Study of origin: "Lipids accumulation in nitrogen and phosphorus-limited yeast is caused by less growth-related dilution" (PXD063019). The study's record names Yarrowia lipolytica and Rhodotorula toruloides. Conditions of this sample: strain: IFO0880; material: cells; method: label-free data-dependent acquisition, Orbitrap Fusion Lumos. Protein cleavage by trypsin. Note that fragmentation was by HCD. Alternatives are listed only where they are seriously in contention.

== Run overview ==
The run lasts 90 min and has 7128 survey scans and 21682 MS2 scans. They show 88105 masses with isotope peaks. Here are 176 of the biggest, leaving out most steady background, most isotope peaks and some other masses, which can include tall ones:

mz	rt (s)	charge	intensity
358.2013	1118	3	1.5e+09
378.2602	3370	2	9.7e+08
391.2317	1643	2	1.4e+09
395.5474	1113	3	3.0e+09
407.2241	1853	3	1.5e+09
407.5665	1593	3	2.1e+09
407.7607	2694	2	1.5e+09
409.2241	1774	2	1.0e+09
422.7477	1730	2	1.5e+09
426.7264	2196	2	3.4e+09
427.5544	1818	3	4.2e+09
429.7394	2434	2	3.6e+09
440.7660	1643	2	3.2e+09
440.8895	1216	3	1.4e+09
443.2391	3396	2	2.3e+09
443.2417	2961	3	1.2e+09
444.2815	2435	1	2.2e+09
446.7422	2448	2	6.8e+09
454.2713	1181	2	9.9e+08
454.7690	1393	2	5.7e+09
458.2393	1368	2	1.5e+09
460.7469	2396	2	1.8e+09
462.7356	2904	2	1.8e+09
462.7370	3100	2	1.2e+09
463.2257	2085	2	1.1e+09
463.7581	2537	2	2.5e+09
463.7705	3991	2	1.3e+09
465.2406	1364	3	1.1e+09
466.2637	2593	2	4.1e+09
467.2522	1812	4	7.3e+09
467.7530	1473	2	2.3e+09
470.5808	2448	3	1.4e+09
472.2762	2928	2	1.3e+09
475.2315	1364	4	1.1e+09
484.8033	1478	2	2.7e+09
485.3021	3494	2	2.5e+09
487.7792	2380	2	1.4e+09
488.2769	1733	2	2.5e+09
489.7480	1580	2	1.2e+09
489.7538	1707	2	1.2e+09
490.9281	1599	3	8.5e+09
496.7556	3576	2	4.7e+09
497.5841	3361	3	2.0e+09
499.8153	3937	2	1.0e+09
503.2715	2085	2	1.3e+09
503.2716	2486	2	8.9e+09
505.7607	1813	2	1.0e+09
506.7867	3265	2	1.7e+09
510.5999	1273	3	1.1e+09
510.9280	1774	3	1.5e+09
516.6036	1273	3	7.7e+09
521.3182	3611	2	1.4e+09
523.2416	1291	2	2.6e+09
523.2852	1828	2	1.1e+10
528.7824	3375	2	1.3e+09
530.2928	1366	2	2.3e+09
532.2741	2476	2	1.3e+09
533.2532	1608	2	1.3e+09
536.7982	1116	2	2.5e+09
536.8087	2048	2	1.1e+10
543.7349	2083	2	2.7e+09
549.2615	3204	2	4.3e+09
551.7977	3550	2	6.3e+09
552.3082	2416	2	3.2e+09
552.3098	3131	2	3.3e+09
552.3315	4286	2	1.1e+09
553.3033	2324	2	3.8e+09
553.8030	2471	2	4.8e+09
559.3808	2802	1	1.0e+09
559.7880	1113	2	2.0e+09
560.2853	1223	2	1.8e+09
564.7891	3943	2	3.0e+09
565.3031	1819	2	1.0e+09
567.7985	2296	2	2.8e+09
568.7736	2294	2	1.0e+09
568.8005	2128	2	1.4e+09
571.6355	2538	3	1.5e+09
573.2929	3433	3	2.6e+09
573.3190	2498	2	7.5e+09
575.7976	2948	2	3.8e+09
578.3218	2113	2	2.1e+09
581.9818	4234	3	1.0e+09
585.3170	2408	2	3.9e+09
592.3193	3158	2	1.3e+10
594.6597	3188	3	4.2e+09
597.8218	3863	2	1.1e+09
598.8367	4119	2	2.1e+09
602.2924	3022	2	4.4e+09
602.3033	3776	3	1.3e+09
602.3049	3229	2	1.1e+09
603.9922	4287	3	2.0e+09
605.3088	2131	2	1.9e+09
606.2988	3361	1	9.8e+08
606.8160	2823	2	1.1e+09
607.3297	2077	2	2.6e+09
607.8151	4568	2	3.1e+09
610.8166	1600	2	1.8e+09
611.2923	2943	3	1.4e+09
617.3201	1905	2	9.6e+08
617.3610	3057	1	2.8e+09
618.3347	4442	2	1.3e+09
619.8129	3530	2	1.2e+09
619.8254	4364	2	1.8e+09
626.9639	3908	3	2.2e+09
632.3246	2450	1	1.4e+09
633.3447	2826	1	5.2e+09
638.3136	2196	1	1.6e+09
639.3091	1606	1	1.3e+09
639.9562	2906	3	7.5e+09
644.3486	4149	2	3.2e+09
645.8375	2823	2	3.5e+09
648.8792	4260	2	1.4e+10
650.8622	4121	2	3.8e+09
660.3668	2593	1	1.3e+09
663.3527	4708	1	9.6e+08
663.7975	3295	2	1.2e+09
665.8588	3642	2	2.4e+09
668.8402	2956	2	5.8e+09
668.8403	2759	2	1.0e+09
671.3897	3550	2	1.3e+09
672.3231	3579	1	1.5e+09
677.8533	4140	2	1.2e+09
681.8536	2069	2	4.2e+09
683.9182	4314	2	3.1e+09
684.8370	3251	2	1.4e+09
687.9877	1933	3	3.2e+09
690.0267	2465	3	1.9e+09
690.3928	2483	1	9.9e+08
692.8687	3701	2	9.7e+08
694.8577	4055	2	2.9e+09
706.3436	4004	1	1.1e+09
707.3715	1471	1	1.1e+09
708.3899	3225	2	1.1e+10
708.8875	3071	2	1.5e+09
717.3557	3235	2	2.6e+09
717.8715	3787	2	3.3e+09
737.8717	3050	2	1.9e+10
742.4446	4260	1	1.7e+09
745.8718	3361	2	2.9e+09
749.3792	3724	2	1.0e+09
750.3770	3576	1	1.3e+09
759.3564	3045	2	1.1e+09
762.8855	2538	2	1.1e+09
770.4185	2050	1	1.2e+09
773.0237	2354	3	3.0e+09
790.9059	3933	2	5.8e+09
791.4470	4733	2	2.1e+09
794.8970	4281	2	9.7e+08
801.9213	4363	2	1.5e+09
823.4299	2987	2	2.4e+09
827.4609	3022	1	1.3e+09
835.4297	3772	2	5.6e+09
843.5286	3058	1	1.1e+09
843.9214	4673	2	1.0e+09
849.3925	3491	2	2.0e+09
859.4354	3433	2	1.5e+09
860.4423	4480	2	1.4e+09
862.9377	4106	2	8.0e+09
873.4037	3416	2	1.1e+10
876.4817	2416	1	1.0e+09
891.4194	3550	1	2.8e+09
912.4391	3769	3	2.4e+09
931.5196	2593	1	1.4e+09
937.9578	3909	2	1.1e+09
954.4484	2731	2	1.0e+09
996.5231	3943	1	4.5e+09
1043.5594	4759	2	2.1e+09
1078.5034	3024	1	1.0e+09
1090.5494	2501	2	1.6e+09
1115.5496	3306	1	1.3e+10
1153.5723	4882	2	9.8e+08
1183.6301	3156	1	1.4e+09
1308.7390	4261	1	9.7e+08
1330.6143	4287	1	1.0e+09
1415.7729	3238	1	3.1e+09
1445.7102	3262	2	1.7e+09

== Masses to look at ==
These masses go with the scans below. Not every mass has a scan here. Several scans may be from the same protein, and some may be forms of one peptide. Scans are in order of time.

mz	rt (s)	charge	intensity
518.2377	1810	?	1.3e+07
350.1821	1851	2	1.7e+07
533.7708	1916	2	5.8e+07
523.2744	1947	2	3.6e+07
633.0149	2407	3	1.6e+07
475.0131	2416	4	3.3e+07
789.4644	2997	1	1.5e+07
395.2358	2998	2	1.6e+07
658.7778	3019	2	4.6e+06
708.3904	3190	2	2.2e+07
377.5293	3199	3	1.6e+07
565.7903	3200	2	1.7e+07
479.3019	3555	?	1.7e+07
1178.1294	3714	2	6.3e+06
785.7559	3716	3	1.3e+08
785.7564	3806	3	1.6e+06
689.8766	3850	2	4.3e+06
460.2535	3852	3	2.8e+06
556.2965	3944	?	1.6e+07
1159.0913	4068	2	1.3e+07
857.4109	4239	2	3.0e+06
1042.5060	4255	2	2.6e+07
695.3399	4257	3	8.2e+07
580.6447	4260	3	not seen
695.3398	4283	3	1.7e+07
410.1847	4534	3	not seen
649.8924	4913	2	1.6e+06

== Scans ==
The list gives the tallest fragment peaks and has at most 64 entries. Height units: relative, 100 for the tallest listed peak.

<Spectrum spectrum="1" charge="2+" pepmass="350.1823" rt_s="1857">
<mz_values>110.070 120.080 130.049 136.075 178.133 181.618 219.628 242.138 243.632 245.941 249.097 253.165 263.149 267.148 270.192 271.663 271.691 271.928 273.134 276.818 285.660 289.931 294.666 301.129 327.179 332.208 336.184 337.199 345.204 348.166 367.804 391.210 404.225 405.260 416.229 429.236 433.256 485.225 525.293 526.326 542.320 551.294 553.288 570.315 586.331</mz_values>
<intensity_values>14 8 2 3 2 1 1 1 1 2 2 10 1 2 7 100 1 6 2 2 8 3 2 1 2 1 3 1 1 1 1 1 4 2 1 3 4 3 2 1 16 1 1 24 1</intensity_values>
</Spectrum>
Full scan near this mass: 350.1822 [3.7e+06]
Explained peaks: no ion series assigned
Matches: not identified

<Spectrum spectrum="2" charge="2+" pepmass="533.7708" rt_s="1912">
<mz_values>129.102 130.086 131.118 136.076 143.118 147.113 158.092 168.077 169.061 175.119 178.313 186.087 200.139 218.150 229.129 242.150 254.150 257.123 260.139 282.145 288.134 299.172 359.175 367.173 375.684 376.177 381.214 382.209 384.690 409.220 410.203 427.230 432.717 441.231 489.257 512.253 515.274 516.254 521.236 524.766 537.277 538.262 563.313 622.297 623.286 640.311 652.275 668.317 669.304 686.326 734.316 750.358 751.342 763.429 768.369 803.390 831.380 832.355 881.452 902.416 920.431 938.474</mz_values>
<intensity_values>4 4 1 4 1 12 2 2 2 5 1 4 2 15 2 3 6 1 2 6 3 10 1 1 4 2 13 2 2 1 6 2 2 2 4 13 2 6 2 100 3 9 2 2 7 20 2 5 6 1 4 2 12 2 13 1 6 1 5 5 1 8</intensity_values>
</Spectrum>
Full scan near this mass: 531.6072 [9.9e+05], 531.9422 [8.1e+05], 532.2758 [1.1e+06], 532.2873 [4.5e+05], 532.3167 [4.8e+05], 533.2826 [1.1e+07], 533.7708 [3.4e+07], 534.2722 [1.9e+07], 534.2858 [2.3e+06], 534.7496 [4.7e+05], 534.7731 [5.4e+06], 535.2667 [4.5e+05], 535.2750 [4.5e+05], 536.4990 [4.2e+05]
Explained peaks: 147.11 y1+, 218.15 y2+, 381.21 y3+, 512.25 y4+, 640.31 y5+, 768.37 y6+, 384.69 y6++, 881.45 y7+, 441.23 y7++, 938.47 y8+, 186.09 b2+, 299.17 b3+, 427.23 b4+, 686.33 b6+, 920.43 b8+, 129.10 y1-H2O+, 130.09 y1-NH3+, 200.14 y2-H2O+, 623.29 y5-NH3+, 751.34 y6-NH3+, 376.18 y6-NH3++, 432.72 y7-NH3++, 168.08 b2-H2O+, 169.06 b2-NH3+, 282.15 b3-NH3+, 409.22 b4-H2O+, 410.20 b4-NH3+, 537.28 b5-H2O+, 538.26 b5-NH3+, 668.32 b6-H2O+, 669.30 b6-NH3+, 831.38 b7-H2O+, 902.42 b8-H2O+, 158.09 a2+, 524.77 precursor-H2O++, 229.13 int(QQ-CO), 242.15 int(LQ), 257.12 int(QQ), 136.08 immonium Y
Matches: {"QGLQQMYAK": "almost certain"}

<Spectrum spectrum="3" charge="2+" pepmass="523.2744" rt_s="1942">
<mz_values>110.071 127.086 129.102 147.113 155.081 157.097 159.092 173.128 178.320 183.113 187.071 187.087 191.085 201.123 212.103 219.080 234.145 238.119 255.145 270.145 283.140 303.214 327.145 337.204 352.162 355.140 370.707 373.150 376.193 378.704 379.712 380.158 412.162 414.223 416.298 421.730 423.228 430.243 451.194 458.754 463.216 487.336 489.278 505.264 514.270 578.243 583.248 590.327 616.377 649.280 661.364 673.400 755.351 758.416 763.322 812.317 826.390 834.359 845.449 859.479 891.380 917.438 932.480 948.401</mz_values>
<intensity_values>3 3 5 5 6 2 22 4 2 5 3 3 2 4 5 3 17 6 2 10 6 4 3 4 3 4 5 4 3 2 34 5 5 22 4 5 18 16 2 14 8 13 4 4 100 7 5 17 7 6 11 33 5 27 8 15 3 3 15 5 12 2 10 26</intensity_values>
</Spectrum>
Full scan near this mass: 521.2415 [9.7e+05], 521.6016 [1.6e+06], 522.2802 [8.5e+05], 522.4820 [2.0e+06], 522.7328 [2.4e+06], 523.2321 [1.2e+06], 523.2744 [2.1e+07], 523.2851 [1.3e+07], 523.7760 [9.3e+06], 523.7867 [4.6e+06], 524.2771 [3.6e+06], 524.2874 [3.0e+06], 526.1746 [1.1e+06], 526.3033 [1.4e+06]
Explained peaks: 147.11 y1+, 303.21 y2+, 416.30 y3+, 487.34 y4+, 616.38 y5+, 673.40 y6+, 337.20 y6++, 859.48 y7+, 430.24 y7++, 458.75 y8++, 187.07 b2+, 373.15 b3+, 129.10 y1-H2O+, 421.73 y7-NH3++, 355.14 b3-H2O+, 412.16 b4-H2O+, 514.27 precursor-H2O++, 159.09 immonium W
Matches: {"EGWGEALRK": "almost certain"}

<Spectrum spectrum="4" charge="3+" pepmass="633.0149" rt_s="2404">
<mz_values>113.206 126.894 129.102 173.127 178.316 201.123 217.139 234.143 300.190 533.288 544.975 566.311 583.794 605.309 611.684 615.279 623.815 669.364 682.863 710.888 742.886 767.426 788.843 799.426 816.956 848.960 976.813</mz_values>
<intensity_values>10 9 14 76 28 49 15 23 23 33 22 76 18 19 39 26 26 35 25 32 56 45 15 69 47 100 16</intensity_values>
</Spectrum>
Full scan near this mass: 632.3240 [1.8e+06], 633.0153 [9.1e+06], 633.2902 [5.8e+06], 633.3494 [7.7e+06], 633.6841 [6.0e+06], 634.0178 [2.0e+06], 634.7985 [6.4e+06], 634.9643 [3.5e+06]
Explained peaks: 234.14 y2+, 669.36 y13++, 742.89 y14++, 799.43 y15++, 533.29 y15+++, 848.96 y16++, 566.31 y16+++, 201.12 b2+, 300.19 b3+, 129.10 y1-H2O+, 710.89 y14-CH4SO++, 767.43 y15-CH4SO++, 816.96 y16-CH4SO++, 173.13 a2+, 611.68 precursor-CH4SO+++
Matches: {"SIVLM[Oxidation]SHLGRPNGSVVSK": "highly likely"}

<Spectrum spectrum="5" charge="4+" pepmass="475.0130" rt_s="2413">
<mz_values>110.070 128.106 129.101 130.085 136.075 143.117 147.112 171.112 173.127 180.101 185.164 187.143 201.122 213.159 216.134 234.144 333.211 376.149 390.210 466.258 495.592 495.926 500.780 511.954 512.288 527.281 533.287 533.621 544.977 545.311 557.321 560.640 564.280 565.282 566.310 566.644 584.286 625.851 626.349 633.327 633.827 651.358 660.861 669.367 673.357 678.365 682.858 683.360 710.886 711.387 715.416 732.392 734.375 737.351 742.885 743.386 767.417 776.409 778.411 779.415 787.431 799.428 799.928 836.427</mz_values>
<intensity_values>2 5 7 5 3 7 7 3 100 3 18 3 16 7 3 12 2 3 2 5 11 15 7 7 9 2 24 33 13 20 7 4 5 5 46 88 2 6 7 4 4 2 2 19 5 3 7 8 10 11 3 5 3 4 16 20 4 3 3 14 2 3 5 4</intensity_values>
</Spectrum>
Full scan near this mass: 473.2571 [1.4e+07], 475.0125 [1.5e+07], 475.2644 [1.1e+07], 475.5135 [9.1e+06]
Same neutral mass as scan 4, at another charge and at about the same time. The peaks in common include scan 4's b2+, y2+, y13++, y14++, y15++, y15+++ and y16+++.
Explained peaks: 147.11 y1+, 234.14 y2+, 333.21 y3+, 787.43 y8+, 500.78 y10++, 557.32 y11++, 625.85 y12++, 669.37 y13++, 742.89 y14++, 495.59 y14+++, 799.43 y15++, 533.29 y15+++, 566.31 y16+++, 201.12 b2+, 129.10 y1-H2O+, 130.09 y1-NH3+, 216.13 y2-H2O+, 673.36 y7-NH3+, 710.89 y14-CH4SO++, 734.38 y14-NH3++, 173.13 a2+, 143.12 int(LG-CO), 171.11 int(LG), 185.16 int(IV-CO), 213.16 int(IV), 110.07 immonium H, 495.93 y14+++ M+1, 533.62 y15+++ M+1, 566.64 y16+++ M+1, 626.35 y12++ M+1, 711.39 y14-CH4SO++ M+1, 743.39 y14++ M+1, 799.93 y15++ M+1
Matches: {"SIVLM[Oxidation]SHLGRPNGSVVSK": "almost certain"}

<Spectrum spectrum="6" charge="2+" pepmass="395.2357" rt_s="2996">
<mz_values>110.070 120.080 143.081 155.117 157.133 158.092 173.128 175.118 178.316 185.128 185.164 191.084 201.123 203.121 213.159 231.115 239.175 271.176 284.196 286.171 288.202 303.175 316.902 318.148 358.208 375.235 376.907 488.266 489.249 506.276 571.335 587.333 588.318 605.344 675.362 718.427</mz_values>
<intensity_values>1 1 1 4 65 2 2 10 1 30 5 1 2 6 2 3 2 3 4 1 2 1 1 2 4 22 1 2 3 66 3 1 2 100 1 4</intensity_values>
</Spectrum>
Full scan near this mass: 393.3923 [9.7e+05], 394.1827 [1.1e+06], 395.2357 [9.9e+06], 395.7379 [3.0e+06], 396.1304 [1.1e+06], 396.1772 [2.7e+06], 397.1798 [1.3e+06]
Explained peaks: 175.12 y1+, 288.20 y2+, 375.24 y3+, 506.28 y4+, 605.34 y5+, 303.18 y5++, 718.43 y6+, 185.13 b2+, 284.20 b3+, 158.09 y1-NH3+, 271.18 y2-NH3+, 358.21 y3-NH3+, 488.27 y4-H2O+, 489.25 y4-NH3+, 587.33 y5-H2O+, 588.32 y5-NH3+, 157.13 a2+, 173.13 int(SL-CO), 185.16 int(LV-CO), 201.12 int(SL), 203.12 int(VM-CO), 213.16 int(LV), 231.12 int(VM), 318.15 int(VMS)
Matches: {"ALVMSLR": "almost certain"}

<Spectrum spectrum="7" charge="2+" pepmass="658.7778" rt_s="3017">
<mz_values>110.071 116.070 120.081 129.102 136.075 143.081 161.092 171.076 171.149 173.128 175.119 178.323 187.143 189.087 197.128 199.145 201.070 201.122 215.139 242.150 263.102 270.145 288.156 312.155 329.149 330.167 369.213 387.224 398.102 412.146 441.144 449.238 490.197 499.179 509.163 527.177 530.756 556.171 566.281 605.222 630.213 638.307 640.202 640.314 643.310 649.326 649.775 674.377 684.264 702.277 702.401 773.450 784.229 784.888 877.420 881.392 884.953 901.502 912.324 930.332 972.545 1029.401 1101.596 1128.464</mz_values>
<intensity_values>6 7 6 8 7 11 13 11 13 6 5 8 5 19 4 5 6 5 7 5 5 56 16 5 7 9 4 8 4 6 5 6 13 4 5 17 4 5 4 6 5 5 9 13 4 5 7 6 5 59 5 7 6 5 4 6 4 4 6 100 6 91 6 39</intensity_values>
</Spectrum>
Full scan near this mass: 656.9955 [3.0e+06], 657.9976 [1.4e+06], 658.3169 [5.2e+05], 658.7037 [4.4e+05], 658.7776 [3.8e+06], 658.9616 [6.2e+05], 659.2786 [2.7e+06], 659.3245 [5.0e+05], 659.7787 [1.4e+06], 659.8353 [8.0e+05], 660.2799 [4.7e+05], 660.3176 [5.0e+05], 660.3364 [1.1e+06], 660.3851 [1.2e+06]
Explained peaks: 490.20 y3+, 605.22 y4+, 702.28 y5+, 930.33 y6+, 1029.40 y7+, 1128.46 y8+, 189.09 b2+, 288.16 b3+, 387.22 b4+, 129.10 y1-H2O+, 684.26 y5-H2O+, 912.32 y6-H2O+, 171.08 b2-H2O+, 270.15 b3-H2O+, 369.21 b4-H2O+, 161.09 a2+, 649.78 precursor-H2O++, 171.15 int(VV-CO), 173.13 int(TV-CO), 199.15 int(VV), 201.12 int(TV), 441.14 int(C[Nethylmaleimide]PD), 556.17 int(PDC[Nethylmaleimide]D)
Matches: {"STVVC[Nethylmaleimide]PDC[Nethylmaleimide]DK": "almost certain"}

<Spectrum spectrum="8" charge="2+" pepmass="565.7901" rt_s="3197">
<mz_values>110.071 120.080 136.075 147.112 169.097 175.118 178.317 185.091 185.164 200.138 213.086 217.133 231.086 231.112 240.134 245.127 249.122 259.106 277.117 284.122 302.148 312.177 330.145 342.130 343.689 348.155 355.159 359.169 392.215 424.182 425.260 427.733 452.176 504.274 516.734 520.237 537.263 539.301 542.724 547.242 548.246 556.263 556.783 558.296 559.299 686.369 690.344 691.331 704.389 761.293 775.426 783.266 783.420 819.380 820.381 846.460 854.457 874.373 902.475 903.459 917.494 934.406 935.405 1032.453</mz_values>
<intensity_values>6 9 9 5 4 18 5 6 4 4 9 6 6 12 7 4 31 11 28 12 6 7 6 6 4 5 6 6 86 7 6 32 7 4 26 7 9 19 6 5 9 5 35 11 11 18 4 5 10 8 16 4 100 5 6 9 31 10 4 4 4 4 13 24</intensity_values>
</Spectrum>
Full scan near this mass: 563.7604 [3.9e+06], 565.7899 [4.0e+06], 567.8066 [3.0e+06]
Explained peaks: 175.12 y1+, 312.18 y2+, 425.26 y3+, 539.30 y4+, 686.37 y5+, 343.69 y5++, 783.42 y6+, 392.22 y6++, 854.46 y7+, 427.73 y7++, 277.12 b2+, 348.16 b3+, 259.11 b2-H2O+, 330.15 b3-H2O+, 249.12 a2+, 556.78 precursor-H2O++, 169.10 int(AP), 217.13 int(PF-CO), 245.13 int(PF), 359.17 int(PFN), 110.07 immonium H, 120.08 immonium F
Matches: {"EFAPFNLHR": "almost certain"}

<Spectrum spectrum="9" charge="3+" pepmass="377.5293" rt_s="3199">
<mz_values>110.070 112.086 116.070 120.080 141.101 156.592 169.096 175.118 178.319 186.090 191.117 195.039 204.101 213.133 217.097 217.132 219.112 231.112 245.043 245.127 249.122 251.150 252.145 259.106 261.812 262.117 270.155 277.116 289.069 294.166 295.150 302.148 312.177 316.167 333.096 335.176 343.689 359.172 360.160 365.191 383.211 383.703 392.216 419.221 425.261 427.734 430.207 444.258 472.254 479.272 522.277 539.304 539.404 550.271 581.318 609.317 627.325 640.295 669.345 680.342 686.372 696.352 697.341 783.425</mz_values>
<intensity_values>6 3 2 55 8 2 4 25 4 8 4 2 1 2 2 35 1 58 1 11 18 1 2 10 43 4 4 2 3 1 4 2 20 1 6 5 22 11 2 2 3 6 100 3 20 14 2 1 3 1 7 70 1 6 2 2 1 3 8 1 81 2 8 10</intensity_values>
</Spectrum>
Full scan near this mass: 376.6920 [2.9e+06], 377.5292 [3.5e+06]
The same neutral mass as scan 8, in a different charge state and at about the same time. Shared peaks include scan 8's y2+, y3+, y4+, y5+, y5++, y6+, y6++ and y7++.
Explained peaks: 175.12 y1+, 312.18 y2+, 156.59 y2++, 425.26 y3+, 213.13 y3++, 539.30 y4+, 270.16 y4++, 686.37 y5+, 343.69 y5++, 783.43 y6+, 392.22 y6++, 261.81 y6+++, 427.73 y7++, 277.12 b2+, 294.17 y2-H2O+, 295.15 y2-NH3+, 522.28 y4-NH3+, 669.35 y5-NH3+, 335.18 y5-NH3++, 383.70 y6-NH3++, 419.22 y7-NH3++, 259.11 b2-H2O+, 249.12 a2+, 141.10 int(AP-CO), 169.10 int(AP), 191.12 int(FA-CO), 217.13 int(PF-CO), 219.11 int(FA), 245.13 int(PF), 251.15 int(LH), 262.12 int(FN), 316.17 int(FAP), 359.17 int(PFN), 365.19 int(NLH), 430.21 int(APFN), 472.25 int(PFNL), 609.32 int(PFNLH), 110.07 immonium H, 112.09 immonium R-NH3, 120.08 immonium F
Matches: {"EFAPFNLHR": "almost certain"}

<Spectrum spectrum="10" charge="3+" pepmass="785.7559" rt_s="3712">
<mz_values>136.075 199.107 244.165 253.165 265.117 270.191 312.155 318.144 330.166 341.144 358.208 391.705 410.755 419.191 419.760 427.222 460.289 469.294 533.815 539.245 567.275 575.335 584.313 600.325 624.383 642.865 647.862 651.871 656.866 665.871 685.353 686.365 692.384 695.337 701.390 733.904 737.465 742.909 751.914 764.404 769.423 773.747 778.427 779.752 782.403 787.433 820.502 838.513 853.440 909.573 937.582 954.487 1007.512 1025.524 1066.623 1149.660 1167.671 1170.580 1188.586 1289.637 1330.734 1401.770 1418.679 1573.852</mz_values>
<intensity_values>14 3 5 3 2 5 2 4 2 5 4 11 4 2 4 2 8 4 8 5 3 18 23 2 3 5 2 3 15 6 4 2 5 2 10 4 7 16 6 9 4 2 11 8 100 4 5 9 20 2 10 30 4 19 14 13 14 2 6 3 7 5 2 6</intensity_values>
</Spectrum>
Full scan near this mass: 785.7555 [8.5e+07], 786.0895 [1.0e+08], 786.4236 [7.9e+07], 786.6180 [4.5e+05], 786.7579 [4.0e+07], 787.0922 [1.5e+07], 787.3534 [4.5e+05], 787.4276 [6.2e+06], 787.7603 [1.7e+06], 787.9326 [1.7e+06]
Explained peaks: 244.17 y2+, 358.21 y3+, 685.35 y6+, 782.40 y7+, 391.71 y7++, 853.44 y8+, 427.22 y8++, 954.49 y9+, 1025.52 y10+, 1188.59 y11+, 1289.64 y12+, 1418.68 y13+, 270.19 b2+, 624.38 b6+, 737.47 b7+, 838.51 b8+, 419.76 b8++, 937.58 b9+, 469.29 b9++, 1066.62 b10+, 533.82 b10++, 1167.67 b11+, 1330.73 b12+, 665.87 b12++, 1401.77 b13+, 701.39 b13++, 751.91 b14++, 1573.85 b15+, 787.43 b15++, 567.28 y5-NH3+, 1007.51 y10-H2O+, 1170.58 y11-H2O+, 253.17 b2-NH3+, 820.50 b8-H2O+, 410.76 b8-H2O++, 460.29 b9-H2O++, 1149.66 b11-H2O+, 575.34 b11-H2O++, 656.87 b12-H2O++, 692.38 b13-H2O++, 742.91 b14-H2O++, 778.43 b15-H2O++, 779.75 precursor-H2O+++, 199.11 int(PT), 265.12 int(TY), 312.16 int(TVE-H2O), 330.17 int(TVE), 341.14 int(PEN), 539.25 int(PTPEN), 136.08 immonium Y
Matches: {"LRPGSILTVETYATAPTPENPK": "almost certain"}

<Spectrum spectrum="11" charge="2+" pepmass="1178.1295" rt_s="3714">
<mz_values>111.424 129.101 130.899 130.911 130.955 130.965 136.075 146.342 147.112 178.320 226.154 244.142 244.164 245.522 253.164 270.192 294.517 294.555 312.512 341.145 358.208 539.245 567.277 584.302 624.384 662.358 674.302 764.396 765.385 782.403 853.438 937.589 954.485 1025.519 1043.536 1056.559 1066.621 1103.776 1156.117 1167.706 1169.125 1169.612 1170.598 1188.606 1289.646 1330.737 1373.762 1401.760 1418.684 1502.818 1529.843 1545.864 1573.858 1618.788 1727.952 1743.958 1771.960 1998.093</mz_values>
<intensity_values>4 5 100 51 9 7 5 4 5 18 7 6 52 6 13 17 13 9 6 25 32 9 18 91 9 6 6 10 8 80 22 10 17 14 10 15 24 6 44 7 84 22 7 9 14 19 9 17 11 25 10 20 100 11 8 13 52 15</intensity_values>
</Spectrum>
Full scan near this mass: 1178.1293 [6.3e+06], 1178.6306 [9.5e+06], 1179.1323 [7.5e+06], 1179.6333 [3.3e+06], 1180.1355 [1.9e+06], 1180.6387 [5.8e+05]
The same neutral mass as scan 10, in a different charge state and at about the same time. Shared peaks include that scan's y3+, y7+, y8+, y9+, y10+, y11+, y12+ and y13+.
Explained peaks: 147.11 y1+, 244.16 y2+, 358.21 y3+, 584.30 y5+, 782.40 y7+, 853.44 y8+, 954.49 y9+, 1025.52 y10+, 1188.61 y11+, 1289.65 y12+, 1418.68 y13+, 1618.79 y15+, 1043.54 y20++, 270.19 b2+, 624.38 b6+, 937.59 b9+, 1066.62 b10+, 1330.74 b12+, 1401.76 b13+, 1502.82 b14+, 1573.86 b15+, 1771.96 b17+, 1056.56 b20++, 129.10 y1-H2O+, 226.15 y2-H2O+, 567.28 y5-NH3+, 764.40 y7-H2O+, 765.39 y7-NH3+, 253.16 b2-NH3+, 1545.86 a15+, 1743.96 a17+, 1169.13 precursor-H2O++, 1169.61 precursor-NH3++, 341.15 int(PEN), 539.25 int(PTPEN), 136.08 immonium Y
Matches: {"LRPGSILTVETYATAPTPENPK": "almost certain"}

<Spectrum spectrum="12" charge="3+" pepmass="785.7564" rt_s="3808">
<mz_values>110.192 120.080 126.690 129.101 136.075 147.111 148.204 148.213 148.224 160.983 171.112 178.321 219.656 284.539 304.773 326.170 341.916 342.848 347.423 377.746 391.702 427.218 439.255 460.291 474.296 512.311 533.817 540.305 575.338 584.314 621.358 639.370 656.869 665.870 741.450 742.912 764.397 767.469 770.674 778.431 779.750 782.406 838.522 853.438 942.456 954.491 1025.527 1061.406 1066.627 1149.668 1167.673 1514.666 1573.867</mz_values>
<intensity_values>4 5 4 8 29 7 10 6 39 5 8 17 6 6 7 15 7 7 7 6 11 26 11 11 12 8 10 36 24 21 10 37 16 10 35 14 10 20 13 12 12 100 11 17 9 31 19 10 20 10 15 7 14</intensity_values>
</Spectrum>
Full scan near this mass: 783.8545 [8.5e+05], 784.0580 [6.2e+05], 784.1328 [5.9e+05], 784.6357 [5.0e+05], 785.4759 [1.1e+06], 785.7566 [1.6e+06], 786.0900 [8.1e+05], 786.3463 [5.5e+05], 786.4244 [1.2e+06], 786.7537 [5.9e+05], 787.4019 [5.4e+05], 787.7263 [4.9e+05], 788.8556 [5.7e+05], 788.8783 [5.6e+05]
The same precursor as scan 10, but 2 min later. Recurring here: scan 10's b12++, b15+, y7+, y7++, y8+, y8++, y9+ and y10+.
Explained peaks: 147.11 y1+, 584.31 y5+, 782.41 y7+, 391.70 y7++, 853.44 y8+, 427.22 y8++, 954.49 y9+, 1025.53 y10+, 838.52 b8+, 1066.63 b10+, 533.82 b10++, 1167.67 b11+, 665.87 b12++, 1573.87 b15+, 129.10 y1-H2O+, 764.40 y7-H2O+, 460.29 b9-H2O++, 1149.67 b11-H2O+, 575.34 b11-H2O++, 656.87 b12-H2O++, 742.91 b14-H2O++, 778.43 b15-H2O++, 779.75 precursor-H2O+++, 136.08 immonium Y
Matches: {"LRPGSILTVETYATAPTPENPK": "highly likely"}

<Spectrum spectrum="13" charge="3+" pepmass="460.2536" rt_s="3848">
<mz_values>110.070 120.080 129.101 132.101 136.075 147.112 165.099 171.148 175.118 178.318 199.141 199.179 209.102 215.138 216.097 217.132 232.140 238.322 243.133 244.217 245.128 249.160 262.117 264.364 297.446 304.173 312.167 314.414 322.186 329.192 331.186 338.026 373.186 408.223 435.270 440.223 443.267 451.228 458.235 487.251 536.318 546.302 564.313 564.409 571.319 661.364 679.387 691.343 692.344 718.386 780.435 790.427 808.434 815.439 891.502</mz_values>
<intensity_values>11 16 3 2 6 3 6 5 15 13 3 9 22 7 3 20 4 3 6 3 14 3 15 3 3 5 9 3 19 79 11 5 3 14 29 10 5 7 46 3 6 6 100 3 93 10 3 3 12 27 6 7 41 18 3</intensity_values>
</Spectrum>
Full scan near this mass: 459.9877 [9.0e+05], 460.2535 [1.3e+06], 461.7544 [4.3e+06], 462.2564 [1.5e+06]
Explained peaks: 175.12 y1+, 232.14 y2+, 329.19 y3+, 165.10 y3++, 458.24 y4+, 571.32 y5+, 718.39 y6+, 815.44 y7+, 408.22 y7++, 209.10 b2+, 322.19 b3+, 435.27 b4+, 564.31 b5+, 661.36 b6+, 331.19 b6++, 808.43 b7+, 312.17 y3-NH3+, 440.22 y4-H2O+, 304.17 b3-H2O+, 546.30 b5-H2O+, 790.43 b7-H2O+, 536.32 a5+, 780.44 a7+, 215.14 int(LE-CO), 217.13 int(PF-CO), 243.13 int(LE), 245.13 int(PF), 487.25 int(LEPF), 110.07 immonium H, 120.08 immonium F
Matches: {"HAILEPFLEPGR": "almost certain"}

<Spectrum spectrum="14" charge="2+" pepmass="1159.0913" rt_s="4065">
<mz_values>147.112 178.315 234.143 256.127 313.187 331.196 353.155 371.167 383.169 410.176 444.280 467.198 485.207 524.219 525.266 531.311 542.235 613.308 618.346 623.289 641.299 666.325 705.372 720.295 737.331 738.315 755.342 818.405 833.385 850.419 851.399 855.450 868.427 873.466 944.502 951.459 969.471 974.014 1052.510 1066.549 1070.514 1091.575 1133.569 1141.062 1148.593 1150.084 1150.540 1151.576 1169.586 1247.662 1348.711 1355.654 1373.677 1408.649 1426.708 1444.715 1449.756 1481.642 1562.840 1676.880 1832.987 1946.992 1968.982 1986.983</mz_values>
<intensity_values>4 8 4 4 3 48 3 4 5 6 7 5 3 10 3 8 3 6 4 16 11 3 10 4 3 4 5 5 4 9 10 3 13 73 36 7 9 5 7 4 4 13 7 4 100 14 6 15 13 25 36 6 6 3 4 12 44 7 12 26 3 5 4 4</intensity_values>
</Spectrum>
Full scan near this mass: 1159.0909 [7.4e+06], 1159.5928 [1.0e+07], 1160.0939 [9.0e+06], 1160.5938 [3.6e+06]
Explained peaks: 147.11 y1+, 234.14 y2+, 331.20 y3+, 444.28 y4+, 531.31 y5+, 618.35 y6+, 705.37 y7+, 873.47 y9+, 944.50 y10+, 1091.58 y11+, 1148.59 y12+, 1247.66 y13+, 1348.71 y14+, 1449.76 y15+, 1562.84 y16+, 1676.88 y17+, 1832.99 y19+, 974.01 y21++, 1066.55 y24++, 371.17 b6+, 485.21 b8+, 542.24 b9+, 641.30 b10+, 755.34 b11+, 868.43 b12+, 969.47 b13+, 1070.51 b14+, 1169.59 b15+, 1373.68 b17+, 1444.72 b18+, 1986.98 b24+, 313.19 y3-H2O+, 855.45 y9-H2O+, 353.16 b6-H2O+, 410.18 b7-H2O+, 467.20 b8-H2O+, 524.22 b9-H2O+, 623.29 b10-H2O+, 737.33 b11-H2O+, 738.32 b11-NH3+, 850.42 b12-H2O+, 851.40 b12-NH3+, 951.46 b13-H2O+, 1052.51 b14-H2O+, 1151.58 b15-H2O+, 1355.65 b17-H2O+, 1426.71 b18-H2O+, 1968.98 b24-H2O+, 613.31 a10+, 1150.08 precursor-H2O++, 256.13 int(PAS)
Matches: {"GGAGGAGGGVNLTTVGFAPASSSLPSK": "almost certain"}

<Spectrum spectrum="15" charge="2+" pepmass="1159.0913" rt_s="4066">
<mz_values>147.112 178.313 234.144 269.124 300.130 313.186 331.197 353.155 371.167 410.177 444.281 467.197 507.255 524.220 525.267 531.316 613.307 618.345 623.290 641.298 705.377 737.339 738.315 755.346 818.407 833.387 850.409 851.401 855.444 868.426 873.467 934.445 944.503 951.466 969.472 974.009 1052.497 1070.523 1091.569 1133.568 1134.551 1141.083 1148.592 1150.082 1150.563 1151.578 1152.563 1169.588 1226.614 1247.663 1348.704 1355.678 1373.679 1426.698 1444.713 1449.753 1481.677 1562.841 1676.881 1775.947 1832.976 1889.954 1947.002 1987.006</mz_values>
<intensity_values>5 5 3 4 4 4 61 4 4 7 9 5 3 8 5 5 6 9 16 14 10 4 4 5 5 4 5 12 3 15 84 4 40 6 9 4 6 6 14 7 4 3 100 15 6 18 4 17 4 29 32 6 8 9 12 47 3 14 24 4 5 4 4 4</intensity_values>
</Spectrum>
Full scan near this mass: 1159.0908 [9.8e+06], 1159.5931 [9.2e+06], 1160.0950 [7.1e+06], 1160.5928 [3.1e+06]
Same precursor as scan 14 and at about the same time. The peaks in common include scan 14's y12+, y13+, y14+, y15+, y16+, y17+, y19+ and y21++.
Explained peaks: 147.11 y1+, 234.14 y2+, 331.20 y3+, 444.28 y4+, 531.32 y5+, 618.35 y6+, 705.38 y7+, 873.47 y9+, 944.50 y10+, 1091.57 y11+, 1148.59 y12+, 1247.66 y13+, 1348.70 y14+, 1449.75 y15+, 1562.84 y16+, 1676.88 y17+, 1775.95 y18+, 1832.98 y19+, 1947.00 y21+, 974.01 y21++, 300.13 b5+, 371.17 b6+, 641.30 b10+, 755.35 b11+, 868.43 b12+, 969.47 b13+, 1070.52 b14+, 1169.59 b15+, 1226.61 b16+, 1373.68 b17+, 1444.71 b18+, 313.19 y3-H2O+, 353.16 b6-H2O+, 410.18 b7-H2O+, 467.20 b8-H2O+, 524.22 b9-H2O+, 623.29 b10-H2O+, 738.32 b11-NH3+, 850.41 b12-H2O+, 851.40 b12-NH3+, 951.47 b13-H2O+, 1151.58 b15-H2O+, 1152.56 b15-NH3+, 1355.68 b17-H2O+, 1426.70 b18-H2O+, 613.31 a10+, 1150.08 precursor-H2O++
Matches: {"GGAGGAGGGVNLTTVGFAPASSSLPSK": "almost certain"}

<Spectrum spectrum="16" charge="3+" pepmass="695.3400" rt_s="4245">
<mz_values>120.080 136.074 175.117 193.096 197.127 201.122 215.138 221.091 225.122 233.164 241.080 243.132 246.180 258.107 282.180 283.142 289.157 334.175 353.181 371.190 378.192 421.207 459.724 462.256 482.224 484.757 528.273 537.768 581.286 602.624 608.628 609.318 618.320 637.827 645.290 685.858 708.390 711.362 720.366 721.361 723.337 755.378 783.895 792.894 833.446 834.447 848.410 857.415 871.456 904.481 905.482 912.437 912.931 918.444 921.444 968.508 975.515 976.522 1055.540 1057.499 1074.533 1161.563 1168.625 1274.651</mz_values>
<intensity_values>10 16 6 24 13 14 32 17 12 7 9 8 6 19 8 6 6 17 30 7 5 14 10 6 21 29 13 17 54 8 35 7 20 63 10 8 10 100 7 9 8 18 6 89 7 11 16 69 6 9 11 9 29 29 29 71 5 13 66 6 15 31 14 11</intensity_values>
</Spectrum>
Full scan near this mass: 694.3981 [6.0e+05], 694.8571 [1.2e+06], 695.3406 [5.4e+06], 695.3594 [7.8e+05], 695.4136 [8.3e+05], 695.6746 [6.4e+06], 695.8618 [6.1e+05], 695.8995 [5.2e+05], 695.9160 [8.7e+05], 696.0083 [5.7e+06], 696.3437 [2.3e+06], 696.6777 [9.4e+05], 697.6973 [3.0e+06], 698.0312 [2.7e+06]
Explained peaks: 175.12 y1+, 618.32 y5+, 755.38 y6+, 378.19 y6++, 918.44 y7+, 459.72 y7++, 1074.53 y9+, 537.77 y9++, 1161.56 y10+, 581.29 y10++, 1274.65 y11+, 637.83 y11++, 711.36 y12++, 792.89 y13++, 857.42 y14++, 921.44 y15++, 243.13 b2+, 371.19 b3+, 1057.50 y9-NH3+, 783.90 y13-H2O++, 848.41 y14-H2O++, 912.44 y15-H2O++, 912.93 y15-NH3++, 225.12 b2-H2O+, 353.18 b3-H2O+, 482.22 b4-H2O+, 645.29 b5-H2O+, 215.14 a2+, 201.12 int(LS), 258.11 int(QE), 120.08 immonium F, 136.07 immonium Y
Matches: {"ELQEYFLSGVYHSELNR": "almost certain"}

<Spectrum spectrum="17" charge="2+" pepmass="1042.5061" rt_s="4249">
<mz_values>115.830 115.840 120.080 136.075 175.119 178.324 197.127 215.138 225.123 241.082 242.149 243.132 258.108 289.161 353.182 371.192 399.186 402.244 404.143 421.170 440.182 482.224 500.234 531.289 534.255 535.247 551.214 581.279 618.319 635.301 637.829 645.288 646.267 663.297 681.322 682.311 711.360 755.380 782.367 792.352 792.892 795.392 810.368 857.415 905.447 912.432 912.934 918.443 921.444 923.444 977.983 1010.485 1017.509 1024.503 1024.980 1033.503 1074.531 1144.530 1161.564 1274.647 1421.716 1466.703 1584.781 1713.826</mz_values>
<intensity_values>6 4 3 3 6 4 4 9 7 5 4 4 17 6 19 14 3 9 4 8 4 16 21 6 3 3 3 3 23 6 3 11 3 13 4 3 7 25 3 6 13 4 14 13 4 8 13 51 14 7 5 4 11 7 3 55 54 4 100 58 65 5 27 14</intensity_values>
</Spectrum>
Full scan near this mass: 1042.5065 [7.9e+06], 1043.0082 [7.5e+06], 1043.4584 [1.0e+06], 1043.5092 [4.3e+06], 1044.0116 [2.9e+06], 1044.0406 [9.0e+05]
The same neutral mass as scan 16, in a different charge state and at about the same time. Recurring here: that scan's y10+, y10++, y11+, y11++, y12++, y13++, y14++ and y15++.
Explained peaks: 175.12 y1+, 289.16 y2+, 402.24 y3+, 531.29 y4+, 618.32 y5+, 755.38 y6+, 918.44 y7+, 1017.51 y8+, 1074.53 y9+, 1161.56 y10+, 581.28 y10++, 1274.65 y11+, 637.83 y11++, 1421.72 y12+, 711.36 y12++, 1584.78 y13+, 792.89 y13++, 1713.83 y14+, 857.42 y14++, 921.44 y15++, 977.98 y16++, 243.13 b2+, 371.19 b3+, 500.23 b4+, 663.30 b5+, 810.37 b6+, 923.44 b7+, 1010.49 b8+, 1466.70 b12+, 1144.53 y10-NH3+, 912.43 y15-H2O++, 912.93 y15-NH3++, 225.12 b2-H2O+, 353.18 b3-H2O+, 482.22 b4-H2O+, 645.29 b5-H2O+, 646.27 b5-NH3+, 792.35 b6-H2O+, 905.45 b7-H2O+, 215.14 a2+, 635.30 a5+, 782.37 a6+, 1033.50 precursor-H2O++, 242.15 int(LQ), 258.11 int(QE), 421.17 int(QEY), 440.18 int(EYF), 534.26 int(LQEY), 120.08 immonium F, 136.08 immonium Y
Matches: {"ELQEYFLSGVYHSELNR": "almost certain"}

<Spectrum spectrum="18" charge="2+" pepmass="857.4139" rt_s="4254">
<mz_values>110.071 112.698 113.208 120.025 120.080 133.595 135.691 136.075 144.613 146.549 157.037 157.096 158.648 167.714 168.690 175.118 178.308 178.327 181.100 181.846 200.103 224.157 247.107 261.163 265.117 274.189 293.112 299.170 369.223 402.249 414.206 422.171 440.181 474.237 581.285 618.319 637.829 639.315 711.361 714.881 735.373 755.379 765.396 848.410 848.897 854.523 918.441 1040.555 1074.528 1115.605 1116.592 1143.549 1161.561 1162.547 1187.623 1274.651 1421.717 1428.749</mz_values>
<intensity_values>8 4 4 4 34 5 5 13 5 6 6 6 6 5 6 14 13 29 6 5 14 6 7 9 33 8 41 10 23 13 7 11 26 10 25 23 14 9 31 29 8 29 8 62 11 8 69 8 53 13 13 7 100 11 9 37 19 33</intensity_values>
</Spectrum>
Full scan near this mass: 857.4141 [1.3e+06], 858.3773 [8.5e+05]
Relative to scan 17, this peptide measures about 370.18 Da lighter. Recurring here: scan 17's y7+, y9+, y10+, y10++, y11+, y11++, y12+ and y12++. Shifted by that mass: that scan's b5+ to 293.11 (b2+ here), b6+ to 440.18 (b3+ here).
Explained peaks: 175.12 y1+, 402.25 y3+, 618.32 y5+, 755.38 y6+, 918.44 y7+, 1074.53 y9+, 1161.56 y10+, 581.29 y10++, 1274.65 y11+, 637.83 y11++, 1421.72 y12+, 711.36 y12++, 293.11 b2+, 440.18 b3+, 1143.55 y10-H2O+, 422.17 b3-H2O+, 265.12 a2+, 848.41 precursor-H2O++, 848.90 precursor-NH3++, 157.10 int(GV), 110.07 immonium H, 120.08 immonium F, 136.08 immonium Y
Matches: {"EYFLSGVYHSELNR": "almost certain"}

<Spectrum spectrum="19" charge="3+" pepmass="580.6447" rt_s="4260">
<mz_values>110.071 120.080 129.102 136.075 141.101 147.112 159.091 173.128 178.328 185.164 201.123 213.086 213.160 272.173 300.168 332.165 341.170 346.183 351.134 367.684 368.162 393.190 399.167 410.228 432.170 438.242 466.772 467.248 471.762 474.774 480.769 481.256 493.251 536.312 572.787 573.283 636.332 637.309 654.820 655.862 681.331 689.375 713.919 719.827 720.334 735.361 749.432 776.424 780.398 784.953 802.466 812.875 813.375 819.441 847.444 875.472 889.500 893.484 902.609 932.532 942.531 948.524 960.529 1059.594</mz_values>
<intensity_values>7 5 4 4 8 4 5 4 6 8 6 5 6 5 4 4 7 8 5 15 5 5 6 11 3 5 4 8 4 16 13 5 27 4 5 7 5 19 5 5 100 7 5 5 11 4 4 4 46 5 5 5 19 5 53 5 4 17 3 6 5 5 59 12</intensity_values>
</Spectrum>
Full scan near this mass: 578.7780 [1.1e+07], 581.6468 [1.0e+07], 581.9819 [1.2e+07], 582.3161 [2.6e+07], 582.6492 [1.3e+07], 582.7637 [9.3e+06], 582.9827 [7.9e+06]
Explained peaks: 346.18 y3+, 493.25 y4+, 681.33 y6+, 341.17 y6++, 780.40 y7+, 893.48 y8+, 393.19 b4+, 637.31 b6+, 367.68 b7++, 847.44 b8+, 960.53 b9+, 480.77 b9++, 1059.59 b10+, 332.17 y6-H2O++, 875.47 y8-H2O+, 438.24 y8-H2O++, 471.76 b9-H2O++, 932.53 a9+, 173.13 int(VT-CO), 185.16 int(LV-CO), 201.12 int(VT), 213.16 int(LV), 689.38 int(PHPFPI), 110.07 immonium H, 120.08 immonium F
Matches: {"ASPHPFPILVTSFNGR": "almost certain"}

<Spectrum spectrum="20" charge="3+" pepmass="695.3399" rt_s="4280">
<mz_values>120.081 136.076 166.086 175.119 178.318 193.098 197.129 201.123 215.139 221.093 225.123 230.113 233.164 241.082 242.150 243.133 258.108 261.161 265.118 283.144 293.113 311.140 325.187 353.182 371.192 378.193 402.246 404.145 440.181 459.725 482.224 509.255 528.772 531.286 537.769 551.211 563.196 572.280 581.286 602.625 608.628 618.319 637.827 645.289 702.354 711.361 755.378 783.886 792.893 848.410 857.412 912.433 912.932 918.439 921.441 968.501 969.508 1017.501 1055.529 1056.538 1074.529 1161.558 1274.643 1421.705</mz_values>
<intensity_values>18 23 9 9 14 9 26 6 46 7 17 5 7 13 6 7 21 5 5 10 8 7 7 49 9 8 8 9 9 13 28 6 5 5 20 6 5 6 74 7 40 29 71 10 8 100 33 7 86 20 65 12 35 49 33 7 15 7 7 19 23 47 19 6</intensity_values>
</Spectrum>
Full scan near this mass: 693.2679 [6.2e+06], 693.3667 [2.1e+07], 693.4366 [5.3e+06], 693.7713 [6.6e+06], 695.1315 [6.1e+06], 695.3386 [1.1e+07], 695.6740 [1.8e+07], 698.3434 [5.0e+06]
Same neutral mass as scan 17, at another charge. Recurring here: that scan's y10++, y11+, y11++, y12+, y12++, y13++, y14++ and y15++.
Explained peaks: 175.12 y1+, 402.25 y3+, 531.29 y4+, 618.32 y5+, 755.38 y6+, 378.19 y6++, 918.44 y7+, 459.73 y7++, 1017.50 y8+, 509.26 y8++, 1074.53 y9+, 537.77 y9++, 1161.56 y10+, 581.29 y10++, 1274.64 y11+, 637.83 y11++, 1421.71 y12+, 711.36 y12++, 792.89 y13++, 857.41 y14++, 921.44 y15++, 243.13 b2+, 371.19 b3+, 572.28 y10-H2O++, 702.35 y12-H2O++, 783.89 y13-H2O++, 848.41 y14-H2O++, 912.43 y15-H2O++, 912.93 y15-NH3++, 225.12 b2-H2O+, 353.18 b3-H2O+, 482.22 b4-H2O+, 645.29 b5-H2O+, 215.14 a2+, 201.12 int(LS), 230.11 int(QE-CO), 233.16 int(FL-CO), 242.15 int(LQ), 258.11 int(QE), 261.16 int(FL), 265.12 int(EY-CO), 283.14 int(YF-CO), 293.11 int(EY), 311.14 int(YF), 440.18 int(EYF), 120.08 immonium F, 136.08 immonium Y
Matches: {"ELQEYFLSGVYHSELNR": "almost certain"}

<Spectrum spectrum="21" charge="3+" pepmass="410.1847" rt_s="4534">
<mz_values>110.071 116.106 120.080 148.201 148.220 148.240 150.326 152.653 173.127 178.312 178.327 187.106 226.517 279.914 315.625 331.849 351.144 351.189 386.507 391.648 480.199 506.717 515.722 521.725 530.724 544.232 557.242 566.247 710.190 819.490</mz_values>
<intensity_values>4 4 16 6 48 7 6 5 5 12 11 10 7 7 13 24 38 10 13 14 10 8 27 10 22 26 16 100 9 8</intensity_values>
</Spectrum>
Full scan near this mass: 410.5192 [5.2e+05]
Explained peaks: no ion series assigned
Matches: unknown

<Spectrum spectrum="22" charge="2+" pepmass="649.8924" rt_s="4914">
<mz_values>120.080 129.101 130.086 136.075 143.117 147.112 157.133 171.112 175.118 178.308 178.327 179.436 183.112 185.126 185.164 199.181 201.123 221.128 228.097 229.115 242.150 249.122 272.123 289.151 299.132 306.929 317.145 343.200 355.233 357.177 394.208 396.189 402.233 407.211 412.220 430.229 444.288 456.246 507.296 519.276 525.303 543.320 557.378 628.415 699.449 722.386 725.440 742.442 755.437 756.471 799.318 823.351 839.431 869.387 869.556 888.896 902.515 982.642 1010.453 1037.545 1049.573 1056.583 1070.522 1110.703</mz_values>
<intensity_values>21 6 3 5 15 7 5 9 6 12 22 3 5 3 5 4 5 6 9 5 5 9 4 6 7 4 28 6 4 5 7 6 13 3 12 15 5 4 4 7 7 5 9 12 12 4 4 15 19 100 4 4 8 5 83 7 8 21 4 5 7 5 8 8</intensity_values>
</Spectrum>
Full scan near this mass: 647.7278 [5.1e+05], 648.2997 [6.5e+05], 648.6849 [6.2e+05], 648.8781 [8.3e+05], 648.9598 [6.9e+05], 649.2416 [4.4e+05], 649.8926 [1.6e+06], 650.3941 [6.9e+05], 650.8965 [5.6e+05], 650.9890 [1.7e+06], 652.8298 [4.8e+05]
Explained peaks: 175.12 y1+, 444.29 y4+, 557.38 y5+, 628.42 y6+, 699.45 y7+, 756.47 y8+, 869.56 y9+, 982.64 y10+, 1110.70 y12+, 317.15 b4+, 430.23 b5+, 543.32 b6+, 228.10 b3-H2O+, 299.13 b4-H2O+, 412.22 b5-H2O+, 525.30 b6-H2O+, 289.15 a4+, 402.23 a5+, 143.12 int(LG-CO), 171.11 int(LG), 242.15 int(GAI), 343.20 int(TGAI), 355.23 int(GAIL)
Matches: {"STGAILGAALAVVR": "almost certain"}

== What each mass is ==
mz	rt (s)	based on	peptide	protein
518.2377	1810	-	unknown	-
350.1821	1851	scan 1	unknown	-
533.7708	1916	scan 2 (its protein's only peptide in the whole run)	QGLQQMYAK	Casein kinase II subunit beta (A0A2T0A1E3) (rests on one peptide)
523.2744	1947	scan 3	EGWGEALRK	tRNA (guanine(9)-N1)-methyltransferase (A0A0K3C7F0)
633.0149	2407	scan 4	SIVLM[Oxidation]SHLGRPNGSVVSK	Phosphoglycerate kinase (A0A061BI85)
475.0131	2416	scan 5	SIVLM[Oxidation]SHLGRPNGSVVSK	Phosphoglycerate kinase (A0A061BI85)
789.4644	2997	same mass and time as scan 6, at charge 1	ALVMSLR	Putative WD repeat protein (A0A0K3CRA4)
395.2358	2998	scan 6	ALVMSLR	Putative WD repeat protein (A0A0K3CRA4)
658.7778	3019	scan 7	STVVC[Nethylmaleimide]PDC[Nethylmaleimide]DK	ubiquitinyl hydrolase 1 (A0A0K3C7S1)
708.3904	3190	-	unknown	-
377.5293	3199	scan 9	EFAPFNLHR	Putative WD repeat protein (A0A0K3CRA4)
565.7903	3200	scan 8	EFAPFNLHR	Putative WD repeat protein (A0A0K3CRA4)
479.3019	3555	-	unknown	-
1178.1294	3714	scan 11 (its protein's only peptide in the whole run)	LRPGSILTVETYATAPTPENPK	Putative 50s ribosomal protein l19 (A0A0K3CG46) (rests on one peptide)
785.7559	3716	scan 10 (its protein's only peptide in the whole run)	LRPGSILTVETYATAPTPENPK	Putative 50s ribosomal protein l19 (A0A0K3CG46) (rests on one peptide)
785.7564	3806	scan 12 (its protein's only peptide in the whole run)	LRPGSILTVETYATAPTPENPK	Putative 50s ribosomal protein l19 (A0A0K3CG46) (rests on one peptide)
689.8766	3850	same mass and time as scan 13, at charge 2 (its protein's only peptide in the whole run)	HAILEPFLEPGR	LYR motif-containing protein Cup1-like N-terminal domain-containing protein (A0A2T0AAK0) (rests on one peptide)
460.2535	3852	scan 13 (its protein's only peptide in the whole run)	HAILEPFLEPGR	LYR motif-containing protein Cup1-like N-terminal domain-containing protein (A0A2T0AAK0) (rests on one peptide)
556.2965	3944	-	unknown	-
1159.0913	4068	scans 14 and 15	GGAGGAGGGVNLTTVGFAPASSSLPSK	DNA 3'-5' helicase (A0A0K3CUU3)
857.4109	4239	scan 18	EYFLSGVYHSELNR	ubiquitinyl hydrolase 1 (A0A0K3C7S1)
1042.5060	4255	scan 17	ELQEYFLSGVYHSELNR	ubiquitinyl hydrolase 1 (A0A0K3C7S1)
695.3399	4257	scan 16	ELQEYFLSGVYHSELNR	ubiquitinyl hydrolase 1 (A0A0K3C7S1)
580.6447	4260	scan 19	ASPHPFPILVTSFNGR	tRNA (guanine(9)-N1)-methyltransferase (A0A0K3C7F0)
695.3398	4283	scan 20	ELQEYFLSGVYHSELNR	ubiquitinyl hydrolase 1 (A0A0K3C7S1)
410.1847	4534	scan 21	unknown	-
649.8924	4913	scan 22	STGAILGAALAVVR	DNA 3'-5' helicase (A0A0K3CUU3)

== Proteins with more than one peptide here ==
- Scans 3 and 19: 2 peptides of tRNA (guanine(9)-N1)-methyltransferase (FGENESH: predicted gene_2.659, A0A0K3C7F0). These scans cover residues 196-211 and 381-389 of its 499 residues.
- Scans 6, 8 and 9: 2 peptides of Putative WD repeat protein (FGENESH: predicted gene_16.119, A0A0K3CRA4). These scans cover residues 146-154 and 762-768 of its 907 residues.
- Scans 7, 16, 17, 18 and 20: 3 peptides of ubiquitinyl hydrolase 1 (FGENESH: predicted gene_1.391, A0A0K3C7S1). These scans cover residues 501-517 and 636-645 of its 1438 residues.
- Scans 14, 15 and 22: 2 peptides of DNA 3'-5' helicase (FGENESH: predicted gene_15.198, A0A0K3CUU3). These scans cover residues 362-375 and 915-941 of its 1428 residues.